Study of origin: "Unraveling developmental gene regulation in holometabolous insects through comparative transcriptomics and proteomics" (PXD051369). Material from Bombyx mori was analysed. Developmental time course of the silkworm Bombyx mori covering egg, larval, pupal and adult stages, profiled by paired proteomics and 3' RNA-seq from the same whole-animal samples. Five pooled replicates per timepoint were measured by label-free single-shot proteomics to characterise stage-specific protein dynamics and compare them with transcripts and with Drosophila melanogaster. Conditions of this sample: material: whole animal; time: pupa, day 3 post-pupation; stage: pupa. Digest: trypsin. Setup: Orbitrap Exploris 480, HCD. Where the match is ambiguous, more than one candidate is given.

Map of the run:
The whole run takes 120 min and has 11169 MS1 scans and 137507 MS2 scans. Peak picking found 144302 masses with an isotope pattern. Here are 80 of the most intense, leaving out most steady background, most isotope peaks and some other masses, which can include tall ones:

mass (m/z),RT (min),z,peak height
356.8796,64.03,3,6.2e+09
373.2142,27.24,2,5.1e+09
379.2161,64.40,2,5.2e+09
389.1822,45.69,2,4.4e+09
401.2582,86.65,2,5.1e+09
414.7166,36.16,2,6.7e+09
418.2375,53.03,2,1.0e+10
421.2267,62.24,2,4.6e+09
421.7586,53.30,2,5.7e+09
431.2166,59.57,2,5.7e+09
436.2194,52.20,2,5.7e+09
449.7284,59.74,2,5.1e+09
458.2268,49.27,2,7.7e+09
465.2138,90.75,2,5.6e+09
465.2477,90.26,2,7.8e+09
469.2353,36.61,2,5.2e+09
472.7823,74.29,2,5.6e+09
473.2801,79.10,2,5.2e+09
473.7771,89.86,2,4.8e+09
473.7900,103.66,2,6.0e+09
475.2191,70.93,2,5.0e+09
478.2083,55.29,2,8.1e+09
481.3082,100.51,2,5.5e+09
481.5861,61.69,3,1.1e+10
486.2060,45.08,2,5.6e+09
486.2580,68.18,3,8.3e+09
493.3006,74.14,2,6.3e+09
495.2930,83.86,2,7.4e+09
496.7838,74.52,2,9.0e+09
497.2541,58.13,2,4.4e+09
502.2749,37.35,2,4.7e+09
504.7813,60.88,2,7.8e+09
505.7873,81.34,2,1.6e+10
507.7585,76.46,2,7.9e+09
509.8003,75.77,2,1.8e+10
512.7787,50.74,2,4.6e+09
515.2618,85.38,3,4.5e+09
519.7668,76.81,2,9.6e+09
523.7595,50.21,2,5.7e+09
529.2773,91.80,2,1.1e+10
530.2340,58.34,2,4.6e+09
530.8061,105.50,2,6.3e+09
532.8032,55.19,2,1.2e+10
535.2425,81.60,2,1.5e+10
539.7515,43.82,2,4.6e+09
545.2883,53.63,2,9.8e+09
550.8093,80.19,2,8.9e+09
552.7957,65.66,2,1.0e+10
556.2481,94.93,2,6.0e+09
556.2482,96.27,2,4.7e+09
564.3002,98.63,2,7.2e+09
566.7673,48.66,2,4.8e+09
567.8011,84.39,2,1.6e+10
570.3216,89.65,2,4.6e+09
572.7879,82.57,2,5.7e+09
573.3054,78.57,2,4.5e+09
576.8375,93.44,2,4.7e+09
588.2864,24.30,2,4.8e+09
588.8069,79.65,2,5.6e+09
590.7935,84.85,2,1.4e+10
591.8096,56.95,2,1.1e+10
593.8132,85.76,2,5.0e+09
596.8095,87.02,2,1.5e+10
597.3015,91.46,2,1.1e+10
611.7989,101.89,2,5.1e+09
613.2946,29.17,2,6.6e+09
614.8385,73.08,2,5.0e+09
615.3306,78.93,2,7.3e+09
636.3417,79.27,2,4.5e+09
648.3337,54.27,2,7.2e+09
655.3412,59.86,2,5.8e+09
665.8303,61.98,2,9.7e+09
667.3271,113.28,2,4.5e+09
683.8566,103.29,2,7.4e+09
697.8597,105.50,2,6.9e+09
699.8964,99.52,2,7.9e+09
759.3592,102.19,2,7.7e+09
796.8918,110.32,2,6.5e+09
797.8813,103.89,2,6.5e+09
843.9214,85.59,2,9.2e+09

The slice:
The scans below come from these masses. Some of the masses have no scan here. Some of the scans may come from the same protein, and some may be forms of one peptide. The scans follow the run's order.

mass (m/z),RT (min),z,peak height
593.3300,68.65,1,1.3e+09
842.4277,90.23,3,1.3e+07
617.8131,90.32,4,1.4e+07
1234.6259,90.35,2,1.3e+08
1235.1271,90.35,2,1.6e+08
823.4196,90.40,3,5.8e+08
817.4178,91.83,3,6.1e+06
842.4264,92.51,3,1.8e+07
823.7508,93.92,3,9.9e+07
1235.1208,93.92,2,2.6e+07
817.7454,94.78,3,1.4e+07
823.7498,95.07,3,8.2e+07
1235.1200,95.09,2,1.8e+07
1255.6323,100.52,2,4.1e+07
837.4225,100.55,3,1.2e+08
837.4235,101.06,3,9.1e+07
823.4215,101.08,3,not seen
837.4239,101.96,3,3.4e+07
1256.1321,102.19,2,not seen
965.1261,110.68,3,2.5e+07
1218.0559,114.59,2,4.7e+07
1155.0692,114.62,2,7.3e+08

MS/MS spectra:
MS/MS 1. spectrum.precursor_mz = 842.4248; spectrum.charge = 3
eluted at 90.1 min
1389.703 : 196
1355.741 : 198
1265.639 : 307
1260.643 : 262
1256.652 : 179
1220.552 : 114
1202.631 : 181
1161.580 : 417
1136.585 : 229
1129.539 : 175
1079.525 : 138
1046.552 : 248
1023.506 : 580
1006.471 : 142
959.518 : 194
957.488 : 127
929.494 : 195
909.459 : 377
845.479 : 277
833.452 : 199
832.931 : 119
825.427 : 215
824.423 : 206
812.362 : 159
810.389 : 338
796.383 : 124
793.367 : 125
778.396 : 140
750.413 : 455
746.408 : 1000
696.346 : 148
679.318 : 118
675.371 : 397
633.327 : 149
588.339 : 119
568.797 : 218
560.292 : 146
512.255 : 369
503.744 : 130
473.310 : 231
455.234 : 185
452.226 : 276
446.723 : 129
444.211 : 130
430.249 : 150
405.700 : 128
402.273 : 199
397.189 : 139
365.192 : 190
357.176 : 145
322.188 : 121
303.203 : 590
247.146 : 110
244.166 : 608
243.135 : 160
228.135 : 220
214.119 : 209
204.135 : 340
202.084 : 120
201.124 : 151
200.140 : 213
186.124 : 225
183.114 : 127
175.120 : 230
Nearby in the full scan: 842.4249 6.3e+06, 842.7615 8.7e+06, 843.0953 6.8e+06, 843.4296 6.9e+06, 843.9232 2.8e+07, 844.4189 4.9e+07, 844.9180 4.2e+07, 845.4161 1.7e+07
Candidate sequences: no reliable match

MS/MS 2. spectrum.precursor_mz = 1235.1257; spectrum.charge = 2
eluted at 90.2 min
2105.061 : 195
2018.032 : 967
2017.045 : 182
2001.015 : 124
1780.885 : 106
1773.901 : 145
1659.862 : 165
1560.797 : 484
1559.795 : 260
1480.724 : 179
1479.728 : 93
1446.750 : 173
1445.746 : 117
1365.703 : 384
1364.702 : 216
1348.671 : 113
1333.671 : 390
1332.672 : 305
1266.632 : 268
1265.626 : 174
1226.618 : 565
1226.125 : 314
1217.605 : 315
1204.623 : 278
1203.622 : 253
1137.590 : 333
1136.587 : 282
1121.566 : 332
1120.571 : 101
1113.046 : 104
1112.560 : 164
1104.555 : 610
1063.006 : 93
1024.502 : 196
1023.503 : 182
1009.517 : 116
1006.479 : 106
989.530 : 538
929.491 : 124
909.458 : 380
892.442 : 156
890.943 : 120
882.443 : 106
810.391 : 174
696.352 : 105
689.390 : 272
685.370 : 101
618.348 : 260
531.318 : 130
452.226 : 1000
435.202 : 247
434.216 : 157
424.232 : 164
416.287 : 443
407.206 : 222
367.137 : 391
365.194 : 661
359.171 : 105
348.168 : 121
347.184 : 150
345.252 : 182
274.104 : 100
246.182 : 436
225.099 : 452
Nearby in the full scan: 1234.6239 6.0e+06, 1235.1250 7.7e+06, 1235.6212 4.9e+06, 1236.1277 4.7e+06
Candidate sequences:
1. LNHSPFNVN(+0.98)IEVDSNVASDAVVK 0.45
2. none of these 0.55
Annotated peaks:
y2: 246.182
y3: 345.252
y4: 416.287
y5: 531.318
y6: 618.348
y7: 689.390
y10: 989.530
y11: 1104.555
y12: 1203.622
y13: 1332.672
y14: 1445.746
y15: 1560.797
y16: 1659.862
y17: 1773.901
y19: 2018.032
y19²⁺: 1009.517
y20: 2105.061
y21²⁺: 1121.566
b3: 365.194
b4: 452.226
b6: 696.352
b7: 810.391
b8: 909.458
b9: 1024.502
b10: 1137.590
b11: 1266.632
b12: 1365.703
b13: 1480.724
b16: 1780.885
b16²⁺: 890.943
b20²⁺: 1063.006
y19-NH3: 2001.015
y21-H2O²⁺: 1112.560
y21-NH3²⁺: 1113.046
b3-H2O: 347.184
b3-NH3: 348.168
b4-H2O: 434.216
b4-NH3: 435.202
b8-NH3: 892.442
b9-H2O: 1006.479
b10-NH3: 1120.571
b12-NH3: 1348.671
a4: 424.232
precursor-H2O²⁺: 1226.125
precursor-NH3²⁺: 1226.618
HS internal: 225.099
ASD internal: 274.104
y12 13C: 1204.623
y13 13C: 1333.671
y14 13C: 1446.750

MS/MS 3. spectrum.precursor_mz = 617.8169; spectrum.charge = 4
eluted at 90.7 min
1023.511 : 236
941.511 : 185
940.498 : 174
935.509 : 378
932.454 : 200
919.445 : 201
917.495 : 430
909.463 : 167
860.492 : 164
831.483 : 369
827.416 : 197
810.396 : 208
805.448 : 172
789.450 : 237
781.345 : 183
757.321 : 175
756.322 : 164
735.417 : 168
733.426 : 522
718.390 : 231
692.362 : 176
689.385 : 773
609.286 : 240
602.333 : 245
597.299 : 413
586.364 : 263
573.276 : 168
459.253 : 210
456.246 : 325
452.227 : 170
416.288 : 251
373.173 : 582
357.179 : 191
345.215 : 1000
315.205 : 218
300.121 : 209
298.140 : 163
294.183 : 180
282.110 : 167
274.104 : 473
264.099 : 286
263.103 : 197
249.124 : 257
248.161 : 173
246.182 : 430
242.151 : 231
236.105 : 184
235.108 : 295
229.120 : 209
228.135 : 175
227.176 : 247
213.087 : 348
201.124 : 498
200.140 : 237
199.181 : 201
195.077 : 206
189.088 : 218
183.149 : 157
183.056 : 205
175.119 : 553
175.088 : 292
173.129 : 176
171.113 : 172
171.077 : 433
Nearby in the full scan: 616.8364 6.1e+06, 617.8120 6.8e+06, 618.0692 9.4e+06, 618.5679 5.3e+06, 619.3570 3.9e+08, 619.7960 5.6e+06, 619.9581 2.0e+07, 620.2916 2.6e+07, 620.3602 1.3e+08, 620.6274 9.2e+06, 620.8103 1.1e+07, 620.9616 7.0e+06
Candidate sequences:
1. LNHSPFNVNIEVDSNVASDAVVK 0.90
Annotated peaks:
y2: 246.182
y3²⁺: 173.129
y4: 416.288
y7: 689.385
b2: 228.135
b4: 452.227
b7: 810.396
b8: 909.463
b9: 1023.511
a2: 200.140

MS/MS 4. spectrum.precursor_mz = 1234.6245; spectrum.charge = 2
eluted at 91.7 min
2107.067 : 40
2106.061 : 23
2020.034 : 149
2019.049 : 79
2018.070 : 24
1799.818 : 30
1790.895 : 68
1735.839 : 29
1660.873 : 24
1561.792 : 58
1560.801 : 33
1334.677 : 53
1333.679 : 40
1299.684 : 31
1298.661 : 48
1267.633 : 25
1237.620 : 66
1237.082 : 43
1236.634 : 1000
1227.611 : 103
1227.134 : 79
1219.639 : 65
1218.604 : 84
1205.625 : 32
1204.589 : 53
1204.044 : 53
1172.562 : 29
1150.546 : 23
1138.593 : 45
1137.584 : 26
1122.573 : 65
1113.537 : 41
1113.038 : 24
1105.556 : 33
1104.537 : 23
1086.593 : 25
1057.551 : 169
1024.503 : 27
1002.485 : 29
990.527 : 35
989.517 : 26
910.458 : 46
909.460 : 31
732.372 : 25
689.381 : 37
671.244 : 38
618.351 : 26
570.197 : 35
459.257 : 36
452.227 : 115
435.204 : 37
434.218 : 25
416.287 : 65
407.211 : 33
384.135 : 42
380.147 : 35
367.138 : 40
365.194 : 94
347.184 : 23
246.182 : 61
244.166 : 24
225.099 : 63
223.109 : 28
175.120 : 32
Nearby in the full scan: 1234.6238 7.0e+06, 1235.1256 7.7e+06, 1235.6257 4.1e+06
The same neutral mass as scan 3, at another charge. Shared peaks include that scan's b4, b8, y2, y4 and y7.
Candidate sequences:
1. LNHSPFNVNIEVDSNVASDAVVK 0.90
Annotated peaks:
y2: 246.182
y4: 416.287
y6: 618.351
y7: 689.381
y10: 989.517
b3: 365.194
b4: 452.227
b8: 909.460
b3-H2O: 347.184
b4-H2O: 434.218
b4-NH3: 435.204

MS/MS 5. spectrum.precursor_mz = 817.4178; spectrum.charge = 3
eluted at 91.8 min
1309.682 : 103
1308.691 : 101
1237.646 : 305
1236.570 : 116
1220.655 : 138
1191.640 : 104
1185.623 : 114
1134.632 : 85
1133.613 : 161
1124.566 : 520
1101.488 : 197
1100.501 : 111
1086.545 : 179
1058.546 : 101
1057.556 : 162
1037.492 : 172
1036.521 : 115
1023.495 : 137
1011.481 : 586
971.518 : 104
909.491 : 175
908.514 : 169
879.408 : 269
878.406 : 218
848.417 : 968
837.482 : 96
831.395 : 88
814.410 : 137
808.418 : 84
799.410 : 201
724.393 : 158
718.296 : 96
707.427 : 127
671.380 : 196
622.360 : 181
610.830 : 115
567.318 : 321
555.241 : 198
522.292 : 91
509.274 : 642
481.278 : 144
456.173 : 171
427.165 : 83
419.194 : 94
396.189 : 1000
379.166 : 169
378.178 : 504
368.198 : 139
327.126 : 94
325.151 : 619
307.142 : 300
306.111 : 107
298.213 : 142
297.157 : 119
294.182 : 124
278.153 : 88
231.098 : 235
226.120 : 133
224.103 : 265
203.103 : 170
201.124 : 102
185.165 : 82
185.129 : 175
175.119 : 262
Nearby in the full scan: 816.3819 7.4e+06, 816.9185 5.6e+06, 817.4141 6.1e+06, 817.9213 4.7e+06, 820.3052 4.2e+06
Candidate sequences: unknown

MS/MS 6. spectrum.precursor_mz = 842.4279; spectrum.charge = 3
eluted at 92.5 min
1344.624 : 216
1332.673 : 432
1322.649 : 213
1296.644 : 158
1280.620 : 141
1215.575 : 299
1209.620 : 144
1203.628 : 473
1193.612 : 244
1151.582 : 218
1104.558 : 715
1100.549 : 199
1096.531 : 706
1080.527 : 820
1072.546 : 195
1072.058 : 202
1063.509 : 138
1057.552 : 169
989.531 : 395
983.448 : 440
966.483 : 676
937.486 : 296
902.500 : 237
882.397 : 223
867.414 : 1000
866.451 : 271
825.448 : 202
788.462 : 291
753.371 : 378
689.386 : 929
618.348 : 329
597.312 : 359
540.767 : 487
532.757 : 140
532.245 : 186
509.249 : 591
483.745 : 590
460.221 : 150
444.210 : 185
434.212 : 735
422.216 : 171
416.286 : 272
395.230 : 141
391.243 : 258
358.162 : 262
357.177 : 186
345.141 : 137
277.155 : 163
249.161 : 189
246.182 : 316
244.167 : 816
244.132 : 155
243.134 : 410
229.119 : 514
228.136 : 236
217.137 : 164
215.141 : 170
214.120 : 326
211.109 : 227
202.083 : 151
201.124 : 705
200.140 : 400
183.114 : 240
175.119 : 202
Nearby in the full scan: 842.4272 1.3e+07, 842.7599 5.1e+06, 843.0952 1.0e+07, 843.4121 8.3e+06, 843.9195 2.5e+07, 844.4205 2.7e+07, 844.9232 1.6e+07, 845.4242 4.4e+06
Relative to scan 3, the neutral mass is about 57.02 Da heavier. Recurring here: scan 3's b2, y2, y4 and y7. Moved by the same mass: scan 3's b4 to 509.249, b7 to 867.414, b8 to 966.483, b9 to 1080.527.
Candidate sequences:
1. LNH(+57.02)SPFNVNIEVDSNVASDAVVK 0.70
2. none of these 0.30
Annotated peaks:
y2: 246.182
y4: 416.286
y6: 618.348
y7: 689.386
y8: 788.462
y9: 902.500
y10: 989.531
y11: 1104.558
y12: 1203.628
y13: 1332.673
b2: 228.136
b3: 422.216
b4: 509.249
b6: 753.371
b7: 867.414
b7²⁺: 434.212
b8: 966.483
b8²⁺: 483.745
b9: 1080.527
b9²⁺: 540.767
b10: 1193.612
b10²⁺: 597.312
b11: 1322.649
b2-NH3: 211.109
b9-NH3: 1063.509
a2: 200.140
EV-CO internal: 201.124
SN internal: 202.083
NV internal: 214.120
IE-CO internal: 215.141
EV internal: 229.119
IE internal: 243.134
ASDA internal: 345.141
NIE internal: 357.177

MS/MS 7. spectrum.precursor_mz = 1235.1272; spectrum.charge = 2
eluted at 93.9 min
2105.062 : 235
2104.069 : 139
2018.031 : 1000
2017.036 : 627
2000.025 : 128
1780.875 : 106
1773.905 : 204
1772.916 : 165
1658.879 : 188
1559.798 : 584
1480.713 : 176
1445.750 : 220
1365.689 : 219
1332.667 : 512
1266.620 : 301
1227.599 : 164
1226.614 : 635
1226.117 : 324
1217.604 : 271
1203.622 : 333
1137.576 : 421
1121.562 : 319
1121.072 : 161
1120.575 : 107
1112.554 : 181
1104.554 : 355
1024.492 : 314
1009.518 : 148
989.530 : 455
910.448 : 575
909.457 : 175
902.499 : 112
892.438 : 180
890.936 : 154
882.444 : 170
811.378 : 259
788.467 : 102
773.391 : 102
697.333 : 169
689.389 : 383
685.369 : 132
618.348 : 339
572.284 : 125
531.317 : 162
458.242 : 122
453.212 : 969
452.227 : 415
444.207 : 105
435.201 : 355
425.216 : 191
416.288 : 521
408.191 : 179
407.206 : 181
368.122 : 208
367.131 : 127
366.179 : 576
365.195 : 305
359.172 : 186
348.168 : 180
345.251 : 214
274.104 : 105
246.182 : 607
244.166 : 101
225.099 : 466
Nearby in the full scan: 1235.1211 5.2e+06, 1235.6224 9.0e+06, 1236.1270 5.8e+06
Against scan 3, this peptide measures about 1.00 Da heavier. The peaks in common include that scan's y2, y4 and y7. Shifted by that mass: that scan's b7 to 811.378, b8 to 910.448, b9 to 1024.492.
Candidate sequences:
1. LN(+0.98)HSPFNVNIEVDSNVASDAVVK 0.85
2. none of these 0.15
Annotated peaks:
y2: 246.182
y3: 345.251
y4: 416.288
y5: 531.317
y6: 618.348
y7: 689.389
y9: 902.499
y10: 989.530
y11: 1104.554
y12: 1203.622
y13: 1332.667
y14: 1445.750
y15: 1559.798
y16: 1658.879
y17: 1772.916
y19: 2017.036
y20: 2104.069
y21²⁺: 1121.072
b3: 366.179
b4: 453.212
b6: 697.333
b7: 811.378
b8: 910.448
b9: 1024.492
b10: 1137.576
b11: 1266.620
b12: 1365.689
b13: 1480.713
b16: 1780.875
b16²⁺: 890.936
y19-NH3: 2000.025
y21-NH3²⁺: 1112.554
b3-H2O: 348.168
b4-H2O: 435.201
b8-H2O: 892.438
a4: 425.216
precursor-H2O²⁺: 1226.117
precursor-NH3²⁺: 1226.614
HS internal: 225.099
ASD internal: 274.104
PFN internal: 359.172
PFNV internal: 458.242
PFNVN internal: 572.284
PFNVNI internal: 685.369
y17 13C: 1773.905
y19 13C: 2018.031
y20 13C: 2105.062

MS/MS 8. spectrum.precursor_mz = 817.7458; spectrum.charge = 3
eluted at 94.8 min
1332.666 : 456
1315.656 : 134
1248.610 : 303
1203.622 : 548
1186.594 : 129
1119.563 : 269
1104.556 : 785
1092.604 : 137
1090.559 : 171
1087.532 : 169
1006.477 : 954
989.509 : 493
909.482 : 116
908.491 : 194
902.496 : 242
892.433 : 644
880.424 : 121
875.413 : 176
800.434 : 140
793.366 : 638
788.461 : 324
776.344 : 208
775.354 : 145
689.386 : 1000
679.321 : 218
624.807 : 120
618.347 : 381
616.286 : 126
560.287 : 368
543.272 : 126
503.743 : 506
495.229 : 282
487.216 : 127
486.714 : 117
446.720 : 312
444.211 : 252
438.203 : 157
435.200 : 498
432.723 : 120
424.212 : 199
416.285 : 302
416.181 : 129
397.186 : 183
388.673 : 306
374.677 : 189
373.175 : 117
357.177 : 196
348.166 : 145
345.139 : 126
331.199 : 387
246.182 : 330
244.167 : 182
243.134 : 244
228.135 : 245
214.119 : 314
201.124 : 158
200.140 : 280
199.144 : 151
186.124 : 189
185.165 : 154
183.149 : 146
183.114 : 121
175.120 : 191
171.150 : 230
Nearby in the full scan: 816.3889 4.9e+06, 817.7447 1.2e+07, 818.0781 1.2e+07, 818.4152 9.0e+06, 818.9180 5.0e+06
Against scan 4, this peptide measures about 17.02 Da lighter. The peaks in common include that scan's y2, y4, y6 and y7. Shifted by that mass: scan 4's b3 to 348.166, b4 to 435.200, b8 to 892.433.
Candidate sequences:
1. LN(-17.03)HSPFNVNIEVDSNVASDAVVK 0.65
2. none of these 0.35
Annotated peaks:
y2: 246.182
y4: 416.285
y6: 618.347
y7: 689.386
y8: 788.461
y9: 902.496
y11: 1104.556
y12: 1203.622
y13: 1332.666
b3: 348.166
b4: 435.200
b6: 679.321
b7: 793.366
b7²⁺: 397.186
b8: 892.433
b8²⁺: 446.720
b9: 1006.477
b9²⁺: 503.743
b10: 1119.563
b10²⁺: 560.287
b11: 1248.610
b11²⁺: 624.807
y11-NH3: 1087.532
y12-NH3: 1186.594
y13-NH3: 1315.656
b7-NH3: 776.344
b7-NH3²⁺: 388.673
b8-NH3: 875.413
b8-NH3²⁺: 438.203
b9-NH3²⁺: 495.229
b11-NH3²⁺: 616.286
a2: 183.114
VV-CO internal: 171.150
NV-CO internal: 186.124
VV internal: 199.144
NI-CO internal: 200.140
NV internal: 214.119
NI internal: 228.135
IE internal: 243.134
ASDA internal: 345.139
NIE internal: 357.177
VASD internal: 373.175
VDSN internal: 416.181

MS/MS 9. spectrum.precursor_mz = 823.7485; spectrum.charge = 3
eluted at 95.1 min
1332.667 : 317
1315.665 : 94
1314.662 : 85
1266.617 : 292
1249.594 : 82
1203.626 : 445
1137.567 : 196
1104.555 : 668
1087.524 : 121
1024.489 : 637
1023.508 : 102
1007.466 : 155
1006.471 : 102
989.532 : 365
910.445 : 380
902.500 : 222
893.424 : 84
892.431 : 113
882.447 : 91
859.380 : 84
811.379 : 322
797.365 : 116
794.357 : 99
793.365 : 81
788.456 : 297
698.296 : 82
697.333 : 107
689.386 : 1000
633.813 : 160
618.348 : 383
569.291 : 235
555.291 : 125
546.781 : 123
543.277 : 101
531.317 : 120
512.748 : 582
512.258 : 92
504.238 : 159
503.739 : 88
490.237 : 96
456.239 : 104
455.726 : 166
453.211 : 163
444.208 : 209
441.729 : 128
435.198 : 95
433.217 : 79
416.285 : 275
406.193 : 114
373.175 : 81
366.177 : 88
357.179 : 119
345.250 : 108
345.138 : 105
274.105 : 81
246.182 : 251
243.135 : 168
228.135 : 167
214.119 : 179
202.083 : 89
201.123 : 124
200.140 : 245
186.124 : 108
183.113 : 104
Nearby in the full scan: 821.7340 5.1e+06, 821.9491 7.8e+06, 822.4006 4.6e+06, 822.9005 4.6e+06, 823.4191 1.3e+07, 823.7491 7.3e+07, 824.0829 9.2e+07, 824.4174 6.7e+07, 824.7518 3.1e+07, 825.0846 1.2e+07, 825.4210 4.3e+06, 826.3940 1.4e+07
The same neutral mass as scan 7, at another charge. Recurring here: that scan's y5, y6, y7, y9, y10, y11, y12 and y13.
Candidate sequences:
1. LN(+0.98)HSPFNVNIEVDSNVASDAVVK 0.85
2. none of these 0.15
Annotated peaks:
y2: 246.182
y3: 345.250
y4: 416.285
y5: 531.317
y6: 618.348
y7: 689.386
y8: 788.456
y9: 902.500
y10: 989.532
y11: 1104.555
y12: 1203.626
y13: 1332.667
b3: 366.177
b4: 453.211
b6: 697.333
b7: 811.379
b7²⁺: 406.193
b8: 910.445
b8²⁺: 455.726
b9: 1024.489
b9²⁺: 512.748
b10: 1137.567
b10²⁺: 569.291
b11: 1266.617
b11²⁺: 633.813
y11-NH3: 1087.524
y13-H2O: 1314.662
b4-H2O: 435.198
b7-H2O: 793.365
b7-NH3: 794.357
b8-H2O: 892.431
b8-NH3: 893.424
b9-H2O: 1006.471
b9-NH3: 1007.466
b9-H2O²⁺: 503.739
b9-NH3²⁺: 504.238
b11-NH3: 1249.594
a2: 201.123
a8: 882.447
NV-CO internal: 186.124
NI-CO internal: 200.140
SN internal: 202.083
NV internal: 214.119
NI internal: 228.135
IE internal: 243.135
ASD internal: 274.105
NIE internal: 357.179
VASD internal: 373.175
y13-H2O 13C: 1315.665

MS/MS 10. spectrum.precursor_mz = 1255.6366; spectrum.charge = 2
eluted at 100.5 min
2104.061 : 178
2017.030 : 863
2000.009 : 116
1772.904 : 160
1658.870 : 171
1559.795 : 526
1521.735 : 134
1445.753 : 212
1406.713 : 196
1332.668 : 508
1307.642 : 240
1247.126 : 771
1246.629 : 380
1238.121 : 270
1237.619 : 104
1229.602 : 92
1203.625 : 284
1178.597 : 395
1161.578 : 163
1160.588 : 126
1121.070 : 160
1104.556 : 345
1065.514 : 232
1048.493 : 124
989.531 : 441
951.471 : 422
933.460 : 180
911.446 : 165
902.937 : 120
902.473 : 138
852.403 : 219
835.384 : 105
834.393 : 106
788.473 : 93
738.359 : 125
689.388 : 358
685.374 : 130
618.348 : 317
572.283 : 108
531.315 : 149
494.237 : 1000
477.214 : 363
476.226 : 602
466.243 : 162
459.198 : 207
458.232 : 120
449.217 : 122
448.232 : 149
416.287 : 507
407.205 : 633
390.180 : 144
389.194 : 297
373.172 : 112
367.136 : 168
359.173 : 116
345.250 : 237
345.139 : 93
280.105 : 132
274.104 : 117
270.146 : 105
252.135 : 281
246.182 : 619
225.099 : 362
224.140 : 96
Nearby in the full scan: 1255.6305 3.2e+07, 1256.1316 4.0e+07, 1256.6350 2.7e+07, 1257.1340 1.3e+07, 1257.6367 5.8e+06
Relative to scan 3, the neutral mass is about 42.02 Da heavier. The peaks in common include that scan's y2, y4 and y7. Moved by the same mass: that scan's b4 to 494.237, b7 to 852.403, b8 to 951.471, b9 to 1065.514.
Candidate sequences:
1. (+42.01)-LNHSPFNVNIEVDSNVASDAVVK 0.90
Annotated peaks:
y2: 246.182
y3: 345.250
y4: 416.287
y5: 531.315
y6: 618.348
y7: 689.388
y10: 989.531
y11: 1104.556
y12: 1203.625
y13: 1332.668
y14: 1445.753
y15: 1559.795
y16: 1658.870
y17: 1772.904
y19: 2017.030
y20: 2104.061
y21²⁺: 1121.070
b2: 270.146
b3: 407.205
b4: 494.237
b6: 738.359
b7: 852.403
b8: 951.471
b9: 1065.514
b10: 1178.597
b11: 1307.642
b12: 1406.713
b13: 1521.735
b16²⁺: 911.446
y19-NH3: 2000.009
b2-H2O: 252.135
b3-H2O: 389.194
b3-NH3: 390.180
b4-H2O: 476.226
b4-NH3: 477.214
b7-H2O: 834.393
b8-H2O: 933.460
b9-NH3: 1048.493
b10-H2O: 1160.588
b10-NH3: 1161.578
b16-NH3²⁺: 902.937
a4: 466.243
precursor-H2O²⁺: 1246.629
precursor-NH3²⁺: 1247.126
HS internal: 225.099
ASD internal: 274.104
ASDA internal: 345.139
PFN internal: 359.173
VASD internal: 373.172
PFNVN internal: 572.283

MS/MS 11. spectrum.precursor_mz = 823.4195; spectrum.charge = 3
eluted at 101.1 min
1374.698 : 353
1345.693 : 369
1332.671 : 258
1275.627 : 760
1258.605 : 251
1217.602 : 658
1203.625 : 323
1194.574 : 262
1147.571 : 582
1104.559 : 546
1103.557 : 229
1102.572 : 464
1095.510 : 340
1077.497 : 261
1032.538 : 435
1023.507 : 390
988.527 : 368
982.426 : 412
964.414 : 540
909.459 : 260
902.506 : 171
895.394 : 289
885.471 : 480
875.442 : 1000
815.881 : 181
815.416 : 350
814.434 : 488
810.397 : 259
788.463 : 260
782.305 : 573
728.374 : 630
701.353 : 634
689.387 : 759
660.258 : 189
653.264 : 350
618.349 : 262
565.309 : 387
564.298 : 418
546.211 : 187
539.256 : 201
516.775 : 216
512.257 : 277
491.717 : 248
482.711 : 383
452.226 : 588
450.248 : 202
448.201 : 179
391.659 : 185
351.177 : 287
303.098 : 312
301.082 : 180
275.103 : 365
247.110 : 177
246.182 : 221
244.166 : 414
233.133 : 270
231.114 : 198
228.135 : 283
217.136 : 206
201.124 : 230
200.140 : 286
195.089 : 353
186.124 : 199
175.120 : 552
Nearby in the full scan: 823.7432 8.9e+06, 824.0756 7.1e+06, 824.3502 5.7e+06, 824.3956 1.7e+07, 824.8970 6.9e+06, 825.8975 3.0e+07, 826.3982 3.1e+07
Same neutral mass as scan 3, in a different charge state, but 10 min later. The peaks in common include scan 3's b2, b4, b7, b8, b9, y2 and y7.
Candidate sequences:
1. LNHSPFNVNIEVDSNVASDAVVK 0.99
Annotated peaks:
y2: 246.182
y6: 618.349
y7: 689.387
y8: 788.463
y9: 902.506
y11: 1104.559
y12: 1203.625
y13: 1332.671
b2: 228.135
b4: 452.226
b7: 810.397
b8: 909.459
b9: 1023.507
b9²⁺: 512.257
y9-NH3: 885.471
a2: 200.140

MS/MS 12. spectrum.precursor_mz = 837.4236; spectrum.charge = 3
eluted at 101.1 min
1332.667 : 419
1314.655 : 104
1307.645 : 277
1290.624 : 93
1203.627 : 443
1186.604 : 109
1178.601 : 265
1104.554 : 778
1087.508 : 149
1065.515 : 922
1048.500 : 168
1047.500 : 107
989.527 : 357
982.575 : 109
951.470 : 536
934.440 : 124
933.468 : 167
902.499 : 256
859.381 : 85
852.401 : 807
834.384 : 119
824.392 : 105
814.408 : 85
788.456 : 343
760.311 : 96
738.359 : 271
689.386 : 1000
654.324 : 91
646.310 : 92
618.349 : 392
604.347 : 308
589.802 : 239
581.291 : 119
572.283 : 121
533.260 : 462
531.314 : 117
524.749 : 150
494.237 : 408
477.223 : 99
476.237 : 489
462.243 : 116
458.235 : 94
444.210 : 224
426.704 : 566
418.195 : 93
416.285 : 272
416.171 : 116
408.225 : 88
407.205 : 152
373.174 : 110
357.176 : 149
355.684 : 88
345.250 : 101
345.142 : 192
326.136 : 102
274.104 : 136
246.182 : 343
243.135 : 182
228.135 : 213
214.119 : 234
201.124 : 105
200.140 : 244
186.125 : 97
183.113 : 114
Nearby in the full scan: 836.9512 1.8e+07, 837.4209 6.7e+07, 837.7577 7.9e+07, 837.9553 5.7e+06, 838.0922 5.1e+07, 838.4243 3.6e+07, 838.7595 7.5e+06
Candidate sequences:
1. (+42.01)-LNHSPFNVNIEVDSNVASDAVVK 0.40
2. none of these 0.60
Annotated peaks:
y2: 246.182
y3: 345.250
y4: 416.285
y5: 531.314
y6: 618.349
y7: 689.386
y8: 788.456
y9: 902.499
y10: 989.527
y11: 1104.554
y12: 1203.627
y13: 1332.667
b3: 407.205
b4: 494.237
b6: 738.359
b7: 852.401
b7²⁺: 426.704
b8: 951.470
b8²⁺: 476.237
b9: 1065.515
b9²⁺: 533.260
b10: 1178.601
b10²⁺: 589.802
b11: 1307.645
b11²⁺: 654.324
y12-NH3: 1186.604
y13-H2O: 1314.655
b7-H2O: 834.384
b7-NH3²⁺: 418.195
b8-H2O: 933.468
b8-NH3: 934.440
b9-H2O: 1047.500
b9-NH3²⁺: 524.749
b10-NH3²⁺: 581.291
b11-NH3: 1290.624
NV-CO internal: 186.125
NI-CO internal: 200.140
NV internal: 214.119
NI internal: 228.135
IE internal: 243.135
ASD internal: 274.104
ASDA internal: 345.142
NIE internal: 357.176
VASD internal: 373.174
PFNVN internal: 572.283

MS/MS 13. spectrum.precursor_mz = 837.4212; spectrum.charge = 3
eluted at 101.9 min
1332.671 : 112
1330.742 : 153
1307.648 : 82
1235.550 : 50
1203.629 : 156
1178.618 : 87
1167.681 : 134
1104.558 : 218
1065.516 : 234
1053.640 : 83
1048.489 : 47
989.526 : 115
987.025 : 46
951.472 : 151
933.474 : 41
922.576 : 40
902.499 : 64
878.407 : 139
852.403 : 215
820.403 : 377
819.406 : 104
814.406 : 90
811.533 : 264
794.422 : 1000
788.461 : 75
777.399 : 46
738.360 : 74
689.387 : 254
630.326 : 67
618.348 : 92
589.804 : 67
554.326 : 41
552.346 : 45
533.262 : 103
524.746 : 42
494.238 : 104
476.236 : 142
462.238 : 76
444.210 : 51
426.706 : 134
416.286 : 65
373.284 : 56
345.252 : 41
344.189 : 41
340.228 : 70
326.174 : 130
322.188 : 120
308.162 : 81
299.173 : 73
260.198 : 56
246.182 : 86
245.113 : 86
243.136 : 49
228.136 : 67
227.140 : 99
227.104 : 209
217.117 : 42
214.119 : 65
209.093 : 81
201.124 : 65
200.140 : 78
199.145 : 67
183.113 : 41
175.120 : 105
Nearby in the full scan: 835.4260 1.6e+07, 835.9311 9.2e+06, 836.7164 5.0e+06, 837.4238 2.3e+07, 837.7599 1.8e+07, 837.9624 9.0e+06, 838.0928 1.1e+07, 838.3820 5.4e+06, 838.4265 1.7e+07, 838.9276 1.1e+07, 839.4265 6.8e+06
Candidate sequences:
1. (+42.01)-LNHSPFNVNIEVDSNVASDAVVK 0.50
2. none of these 0.50
Annotated peaks:
y2: 246.182
y3: 345.252
y4: 416.286
y6: 618.348
y7: 689.387
y8: 788.461
y9: 902.499
y10: 989.526
y11: 1104.558
y12: 1203.629
y13: 1332.671
b4: 494.238
b6: 738.360
b7: 852.403
b7²⁺: 426.706
b8: 951.472
b8²⁺: 476.236
b9: 1065.516
b9²⁺: 533.262
b10²⁺: 589.804
b11: 1307.648
b9-NH3: 1048.489
b9-NH3²⁺: 524.746

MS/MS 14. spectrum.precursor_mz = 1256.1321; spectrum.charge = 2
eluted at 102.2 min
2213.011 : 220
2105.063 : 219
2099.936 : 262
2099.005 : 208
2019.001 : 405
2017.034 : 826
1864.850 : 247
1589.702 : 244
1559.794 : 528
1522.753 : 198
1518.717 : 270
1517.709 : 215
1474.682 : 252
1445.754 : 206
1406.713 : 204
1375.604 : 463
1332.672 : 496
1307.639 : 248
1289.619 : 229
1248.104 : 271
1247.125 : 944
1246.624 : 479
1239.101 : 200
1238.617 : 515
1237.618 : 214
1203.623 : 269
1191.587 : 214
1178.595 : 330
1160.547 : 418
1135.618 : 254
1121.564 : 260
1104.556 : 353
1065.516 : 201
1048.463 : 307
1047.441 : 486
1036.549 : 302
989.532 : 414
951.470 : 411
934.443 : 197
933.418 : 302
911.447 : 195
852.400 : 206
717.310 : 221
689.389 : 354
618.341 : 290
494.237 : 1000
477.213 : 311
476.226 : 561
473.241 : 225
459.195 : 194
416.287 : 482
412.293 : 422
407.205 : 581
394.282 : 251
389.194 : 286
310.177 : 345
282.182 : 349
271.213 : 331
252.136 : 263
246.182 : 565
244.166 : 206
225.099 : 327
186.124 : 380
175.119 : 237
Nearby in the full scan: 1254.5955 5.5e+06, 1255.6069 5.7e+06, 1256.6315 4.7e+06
Relative to scan 3, this peptide measures about 43.01 Da heavier. The peaks in common include scan 3's y2, y4 and y7.
Candidate sequences:
1. (+43.01)-LNHSPFNVNIEVDSNVASDAVVK 0.80
2. none of these 0.20
Annotated peaks:
y2: 246.182
y4: 416.287
y6: 618.341
y7: 689.389
y10: 989.532
y11: 1104.556
y12: 1203.623
y13: 1332.672
y14: 1445.754
y15: 1559.794
y19: 2017.034
b13: 1522.753
precursor-H2O²⁺: 1247.125

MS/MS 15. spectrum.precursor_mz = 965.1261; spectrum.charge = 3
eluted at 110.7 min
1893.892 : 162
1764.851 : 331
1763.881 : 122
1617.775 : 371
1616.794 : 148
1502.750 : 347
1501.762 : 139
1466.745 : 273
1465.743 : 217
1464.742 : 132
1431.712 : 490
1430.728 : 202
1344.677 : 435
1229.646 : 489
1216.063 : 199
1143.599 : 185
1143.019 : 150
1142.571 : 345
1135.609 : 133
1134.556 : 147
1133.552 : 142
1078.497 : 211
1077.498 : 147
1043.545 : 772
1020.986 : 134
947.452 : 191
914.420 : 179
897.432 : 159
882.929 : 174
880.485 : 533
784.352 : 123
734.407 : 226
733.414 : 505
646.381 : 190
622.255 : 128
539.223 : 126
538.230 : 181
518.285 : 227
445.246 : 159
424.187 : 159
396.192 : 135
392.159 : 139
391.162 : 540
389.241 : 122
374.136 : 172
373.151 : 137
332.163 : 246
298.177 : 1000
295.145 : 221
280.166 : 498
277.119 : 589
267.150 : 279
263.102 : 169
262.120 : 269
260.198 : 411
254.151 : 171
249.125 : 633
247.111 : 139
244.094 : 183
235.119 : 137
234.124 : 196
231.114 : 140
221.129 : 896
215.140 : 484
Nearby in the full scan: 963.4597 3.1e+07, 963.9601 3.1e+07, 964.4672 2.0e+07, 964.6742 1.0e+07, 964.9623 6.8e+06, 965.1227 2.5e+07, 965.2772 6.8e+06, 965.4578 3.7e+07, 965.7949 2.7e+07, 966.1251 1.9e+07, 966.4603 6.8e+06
Candidate sequences:
1. LTTFFENFEFDASN(+0.98)SVYFSKEEIK 0.98
Annotated peaks:
y2: 260.198
y3: 389.241
y4: 518.285
y5: 646.381
y6: 733.414
y7: 880.485
y8: 1043.545
y10: 1229.646
y11: 1344.677
y12: 1431.712
y13: 1502.750
y14: 1617.775
y15: 1764.851
y15²⁺: 882.929
y16: 1893.892
y16²⁺: 947.452
y17²⁺: 1020.986
y20²⁺: 1216.063
b2: 215.140
b3-H2O: 298.177
b4-H2O: 445.246
TF-CO internal: 221.129
TF-H2O internal: 231.114
NF-CO internal: 234.124
EN internal: 244.094
TF internal: 249.125
NF internal: 262.120
FF-CO internal: 267.150
FE internal: 277.119
FF internal: 295.145
FEN-H2O internal: 373.151
FEN internal: 391.162
TFF internal: 396.192
FFE internal: 424.187
FFEN internal: 538.230

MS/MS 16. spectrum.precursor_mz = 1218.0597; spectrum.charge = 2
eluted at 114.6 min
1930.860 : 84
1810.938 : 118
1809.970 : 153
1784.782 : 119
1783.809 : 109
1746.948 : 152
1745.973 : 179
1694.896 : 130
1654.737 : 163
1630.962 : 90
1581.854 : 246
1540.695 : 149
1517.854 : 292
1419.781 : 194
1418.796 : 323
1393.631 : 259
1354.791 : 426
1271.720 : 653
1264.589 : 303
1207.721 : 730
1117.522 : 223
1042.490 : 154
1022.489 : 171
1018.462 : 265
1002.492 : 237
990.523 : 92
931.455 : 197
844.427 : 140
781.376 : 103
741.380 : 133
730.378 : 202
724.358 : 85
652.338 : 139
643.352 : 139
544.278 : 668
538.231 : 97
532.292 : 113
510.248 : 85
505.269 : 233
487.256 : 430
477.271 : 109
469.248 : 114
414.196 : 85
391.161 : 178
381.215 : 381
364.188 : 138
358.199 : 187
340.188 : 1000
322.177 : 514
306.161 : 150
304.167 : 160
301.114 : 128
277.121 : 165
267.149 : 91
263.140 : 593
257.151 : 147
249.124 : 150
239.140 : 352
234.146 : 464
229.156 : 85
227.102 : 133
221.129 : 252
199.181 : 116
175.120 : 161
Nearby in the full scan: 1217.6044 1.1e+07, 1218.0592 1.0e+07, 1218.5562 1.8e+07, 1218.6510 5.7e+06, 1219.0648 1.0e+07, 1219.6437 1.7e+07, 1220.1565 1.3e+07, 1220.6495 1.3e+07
Candidate sequences:
1. (+42.01)-LTTFFENFEFDASNSVYFSK 0.90
Annotated peaks:
y2: 234.146
y3: 381.215
y4: 544.278
y5: 643.352
y6: 730.378
y7: 844.427
y8: 931.455
y9: 1002.492
y10: 1117.522
y11: 1264.589
y12: 1393.631
y13: 1540.695
y14: 1654.737
y16: 1930.860
b2: 257.151
b3: 358.199
b4: 505.269
b5: 652.338
b6: 781.376
b8: 1042.490
y3-NH3: 364.188
b2-H2O: 239.140
b3-H2O: 340.188
b4-H2O: 487.256
a2: 229.156
a4: 477.271
TF-CO internal: 221.129
TF internal: 249.124
VY internal: 263.140
FE internal: 277.121
FEN internal: 391.161
FFEN internal: 538.231

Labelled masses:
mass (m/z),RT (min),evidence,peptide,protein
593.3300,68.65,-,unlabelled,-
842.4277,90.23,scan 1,unlabelled,-
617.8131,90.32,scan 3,LNHSPFNVNIEVDSNVASDAVVK,SP2
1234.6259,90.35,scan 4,LNHSPFNVNIEVDSNVASDAVVK,SP2
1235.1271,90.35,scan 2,LNHSPFNVN(+0.98)IEVDSNVASDAVVK (only a guess),"SP2, if the peptide is right"
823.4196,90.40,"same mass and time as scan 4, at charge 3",LNHSPFNVNIEVDSNVASDAVVK,SP2
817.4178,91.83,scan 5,unlabelled,-
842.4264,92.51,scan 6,LNH(+57.02)SPFNVNIEVDSNVASDAVVK (uncertain),"SP2, if the peptide is right"
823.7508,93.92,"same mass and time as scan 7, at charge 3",LN(+0.98)HSPFNVNIEVDSNVASDAVVK,SP2
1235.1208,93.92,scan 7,LN(+0.98)HSPFNVNIEVDSNVASDAVVK,SP2
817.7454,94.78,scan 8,LN(-17.03)HSPFNVNIEVDSNVASDAVVK (uncertain),"SP2, if the peptide is right"
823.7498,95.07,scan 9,LN(+0.98)HSPFNVNIEVDSNVASDAVVK,SP2
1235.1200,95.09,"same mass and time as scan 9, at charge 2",LN(+0.98)HSPFNVNIEVDSNVASDAVVK,SP2
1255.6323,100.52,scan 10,(+42.01)-LNHSPFNVNIEVDSNVASDAVVK,SP2
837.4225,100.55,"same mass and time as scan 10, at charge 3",(+42.01)-LNHSPFNVNIEVDSNVASDAVVK,SP2
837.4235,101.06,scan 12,(+42.01)-LNHSPFNVNIEVDSNVASDAVVK (only a guess),"SP2, if the peptide is right"
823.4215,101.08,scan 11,LNHSPFNVNIEVDSNVASDAVVK,SP2
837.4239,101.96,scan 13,(+42.01)-LNHSPFNVNIEVDSNVASDAVVK (only a guess),"SP2, if the peptide is right"
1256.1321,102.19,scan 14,(+43.01)-LNHSPFNVNIEVDSNVASDAVVK (uncertain),"SP2, if the peptide is right"
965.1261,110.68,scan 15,LTTFFENFEFDASN(+0.98)SVYFSKEEIK,SP2
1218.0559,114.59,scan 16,(+42.01)-LTTFFENFEFDASNSVYFSK,SP2
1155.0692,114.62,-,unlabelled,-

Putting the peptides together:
- Scans 3, 4, 7, 9, 10, 11, 15 and 16: 3 peptides of Sex-specific storage-protein 2 (SP2, P20613). These scans cover residues 468-491 and 504-526 of its 704 residues. Scans 2, 6, 8, 12, 13 and 14 may belong here too.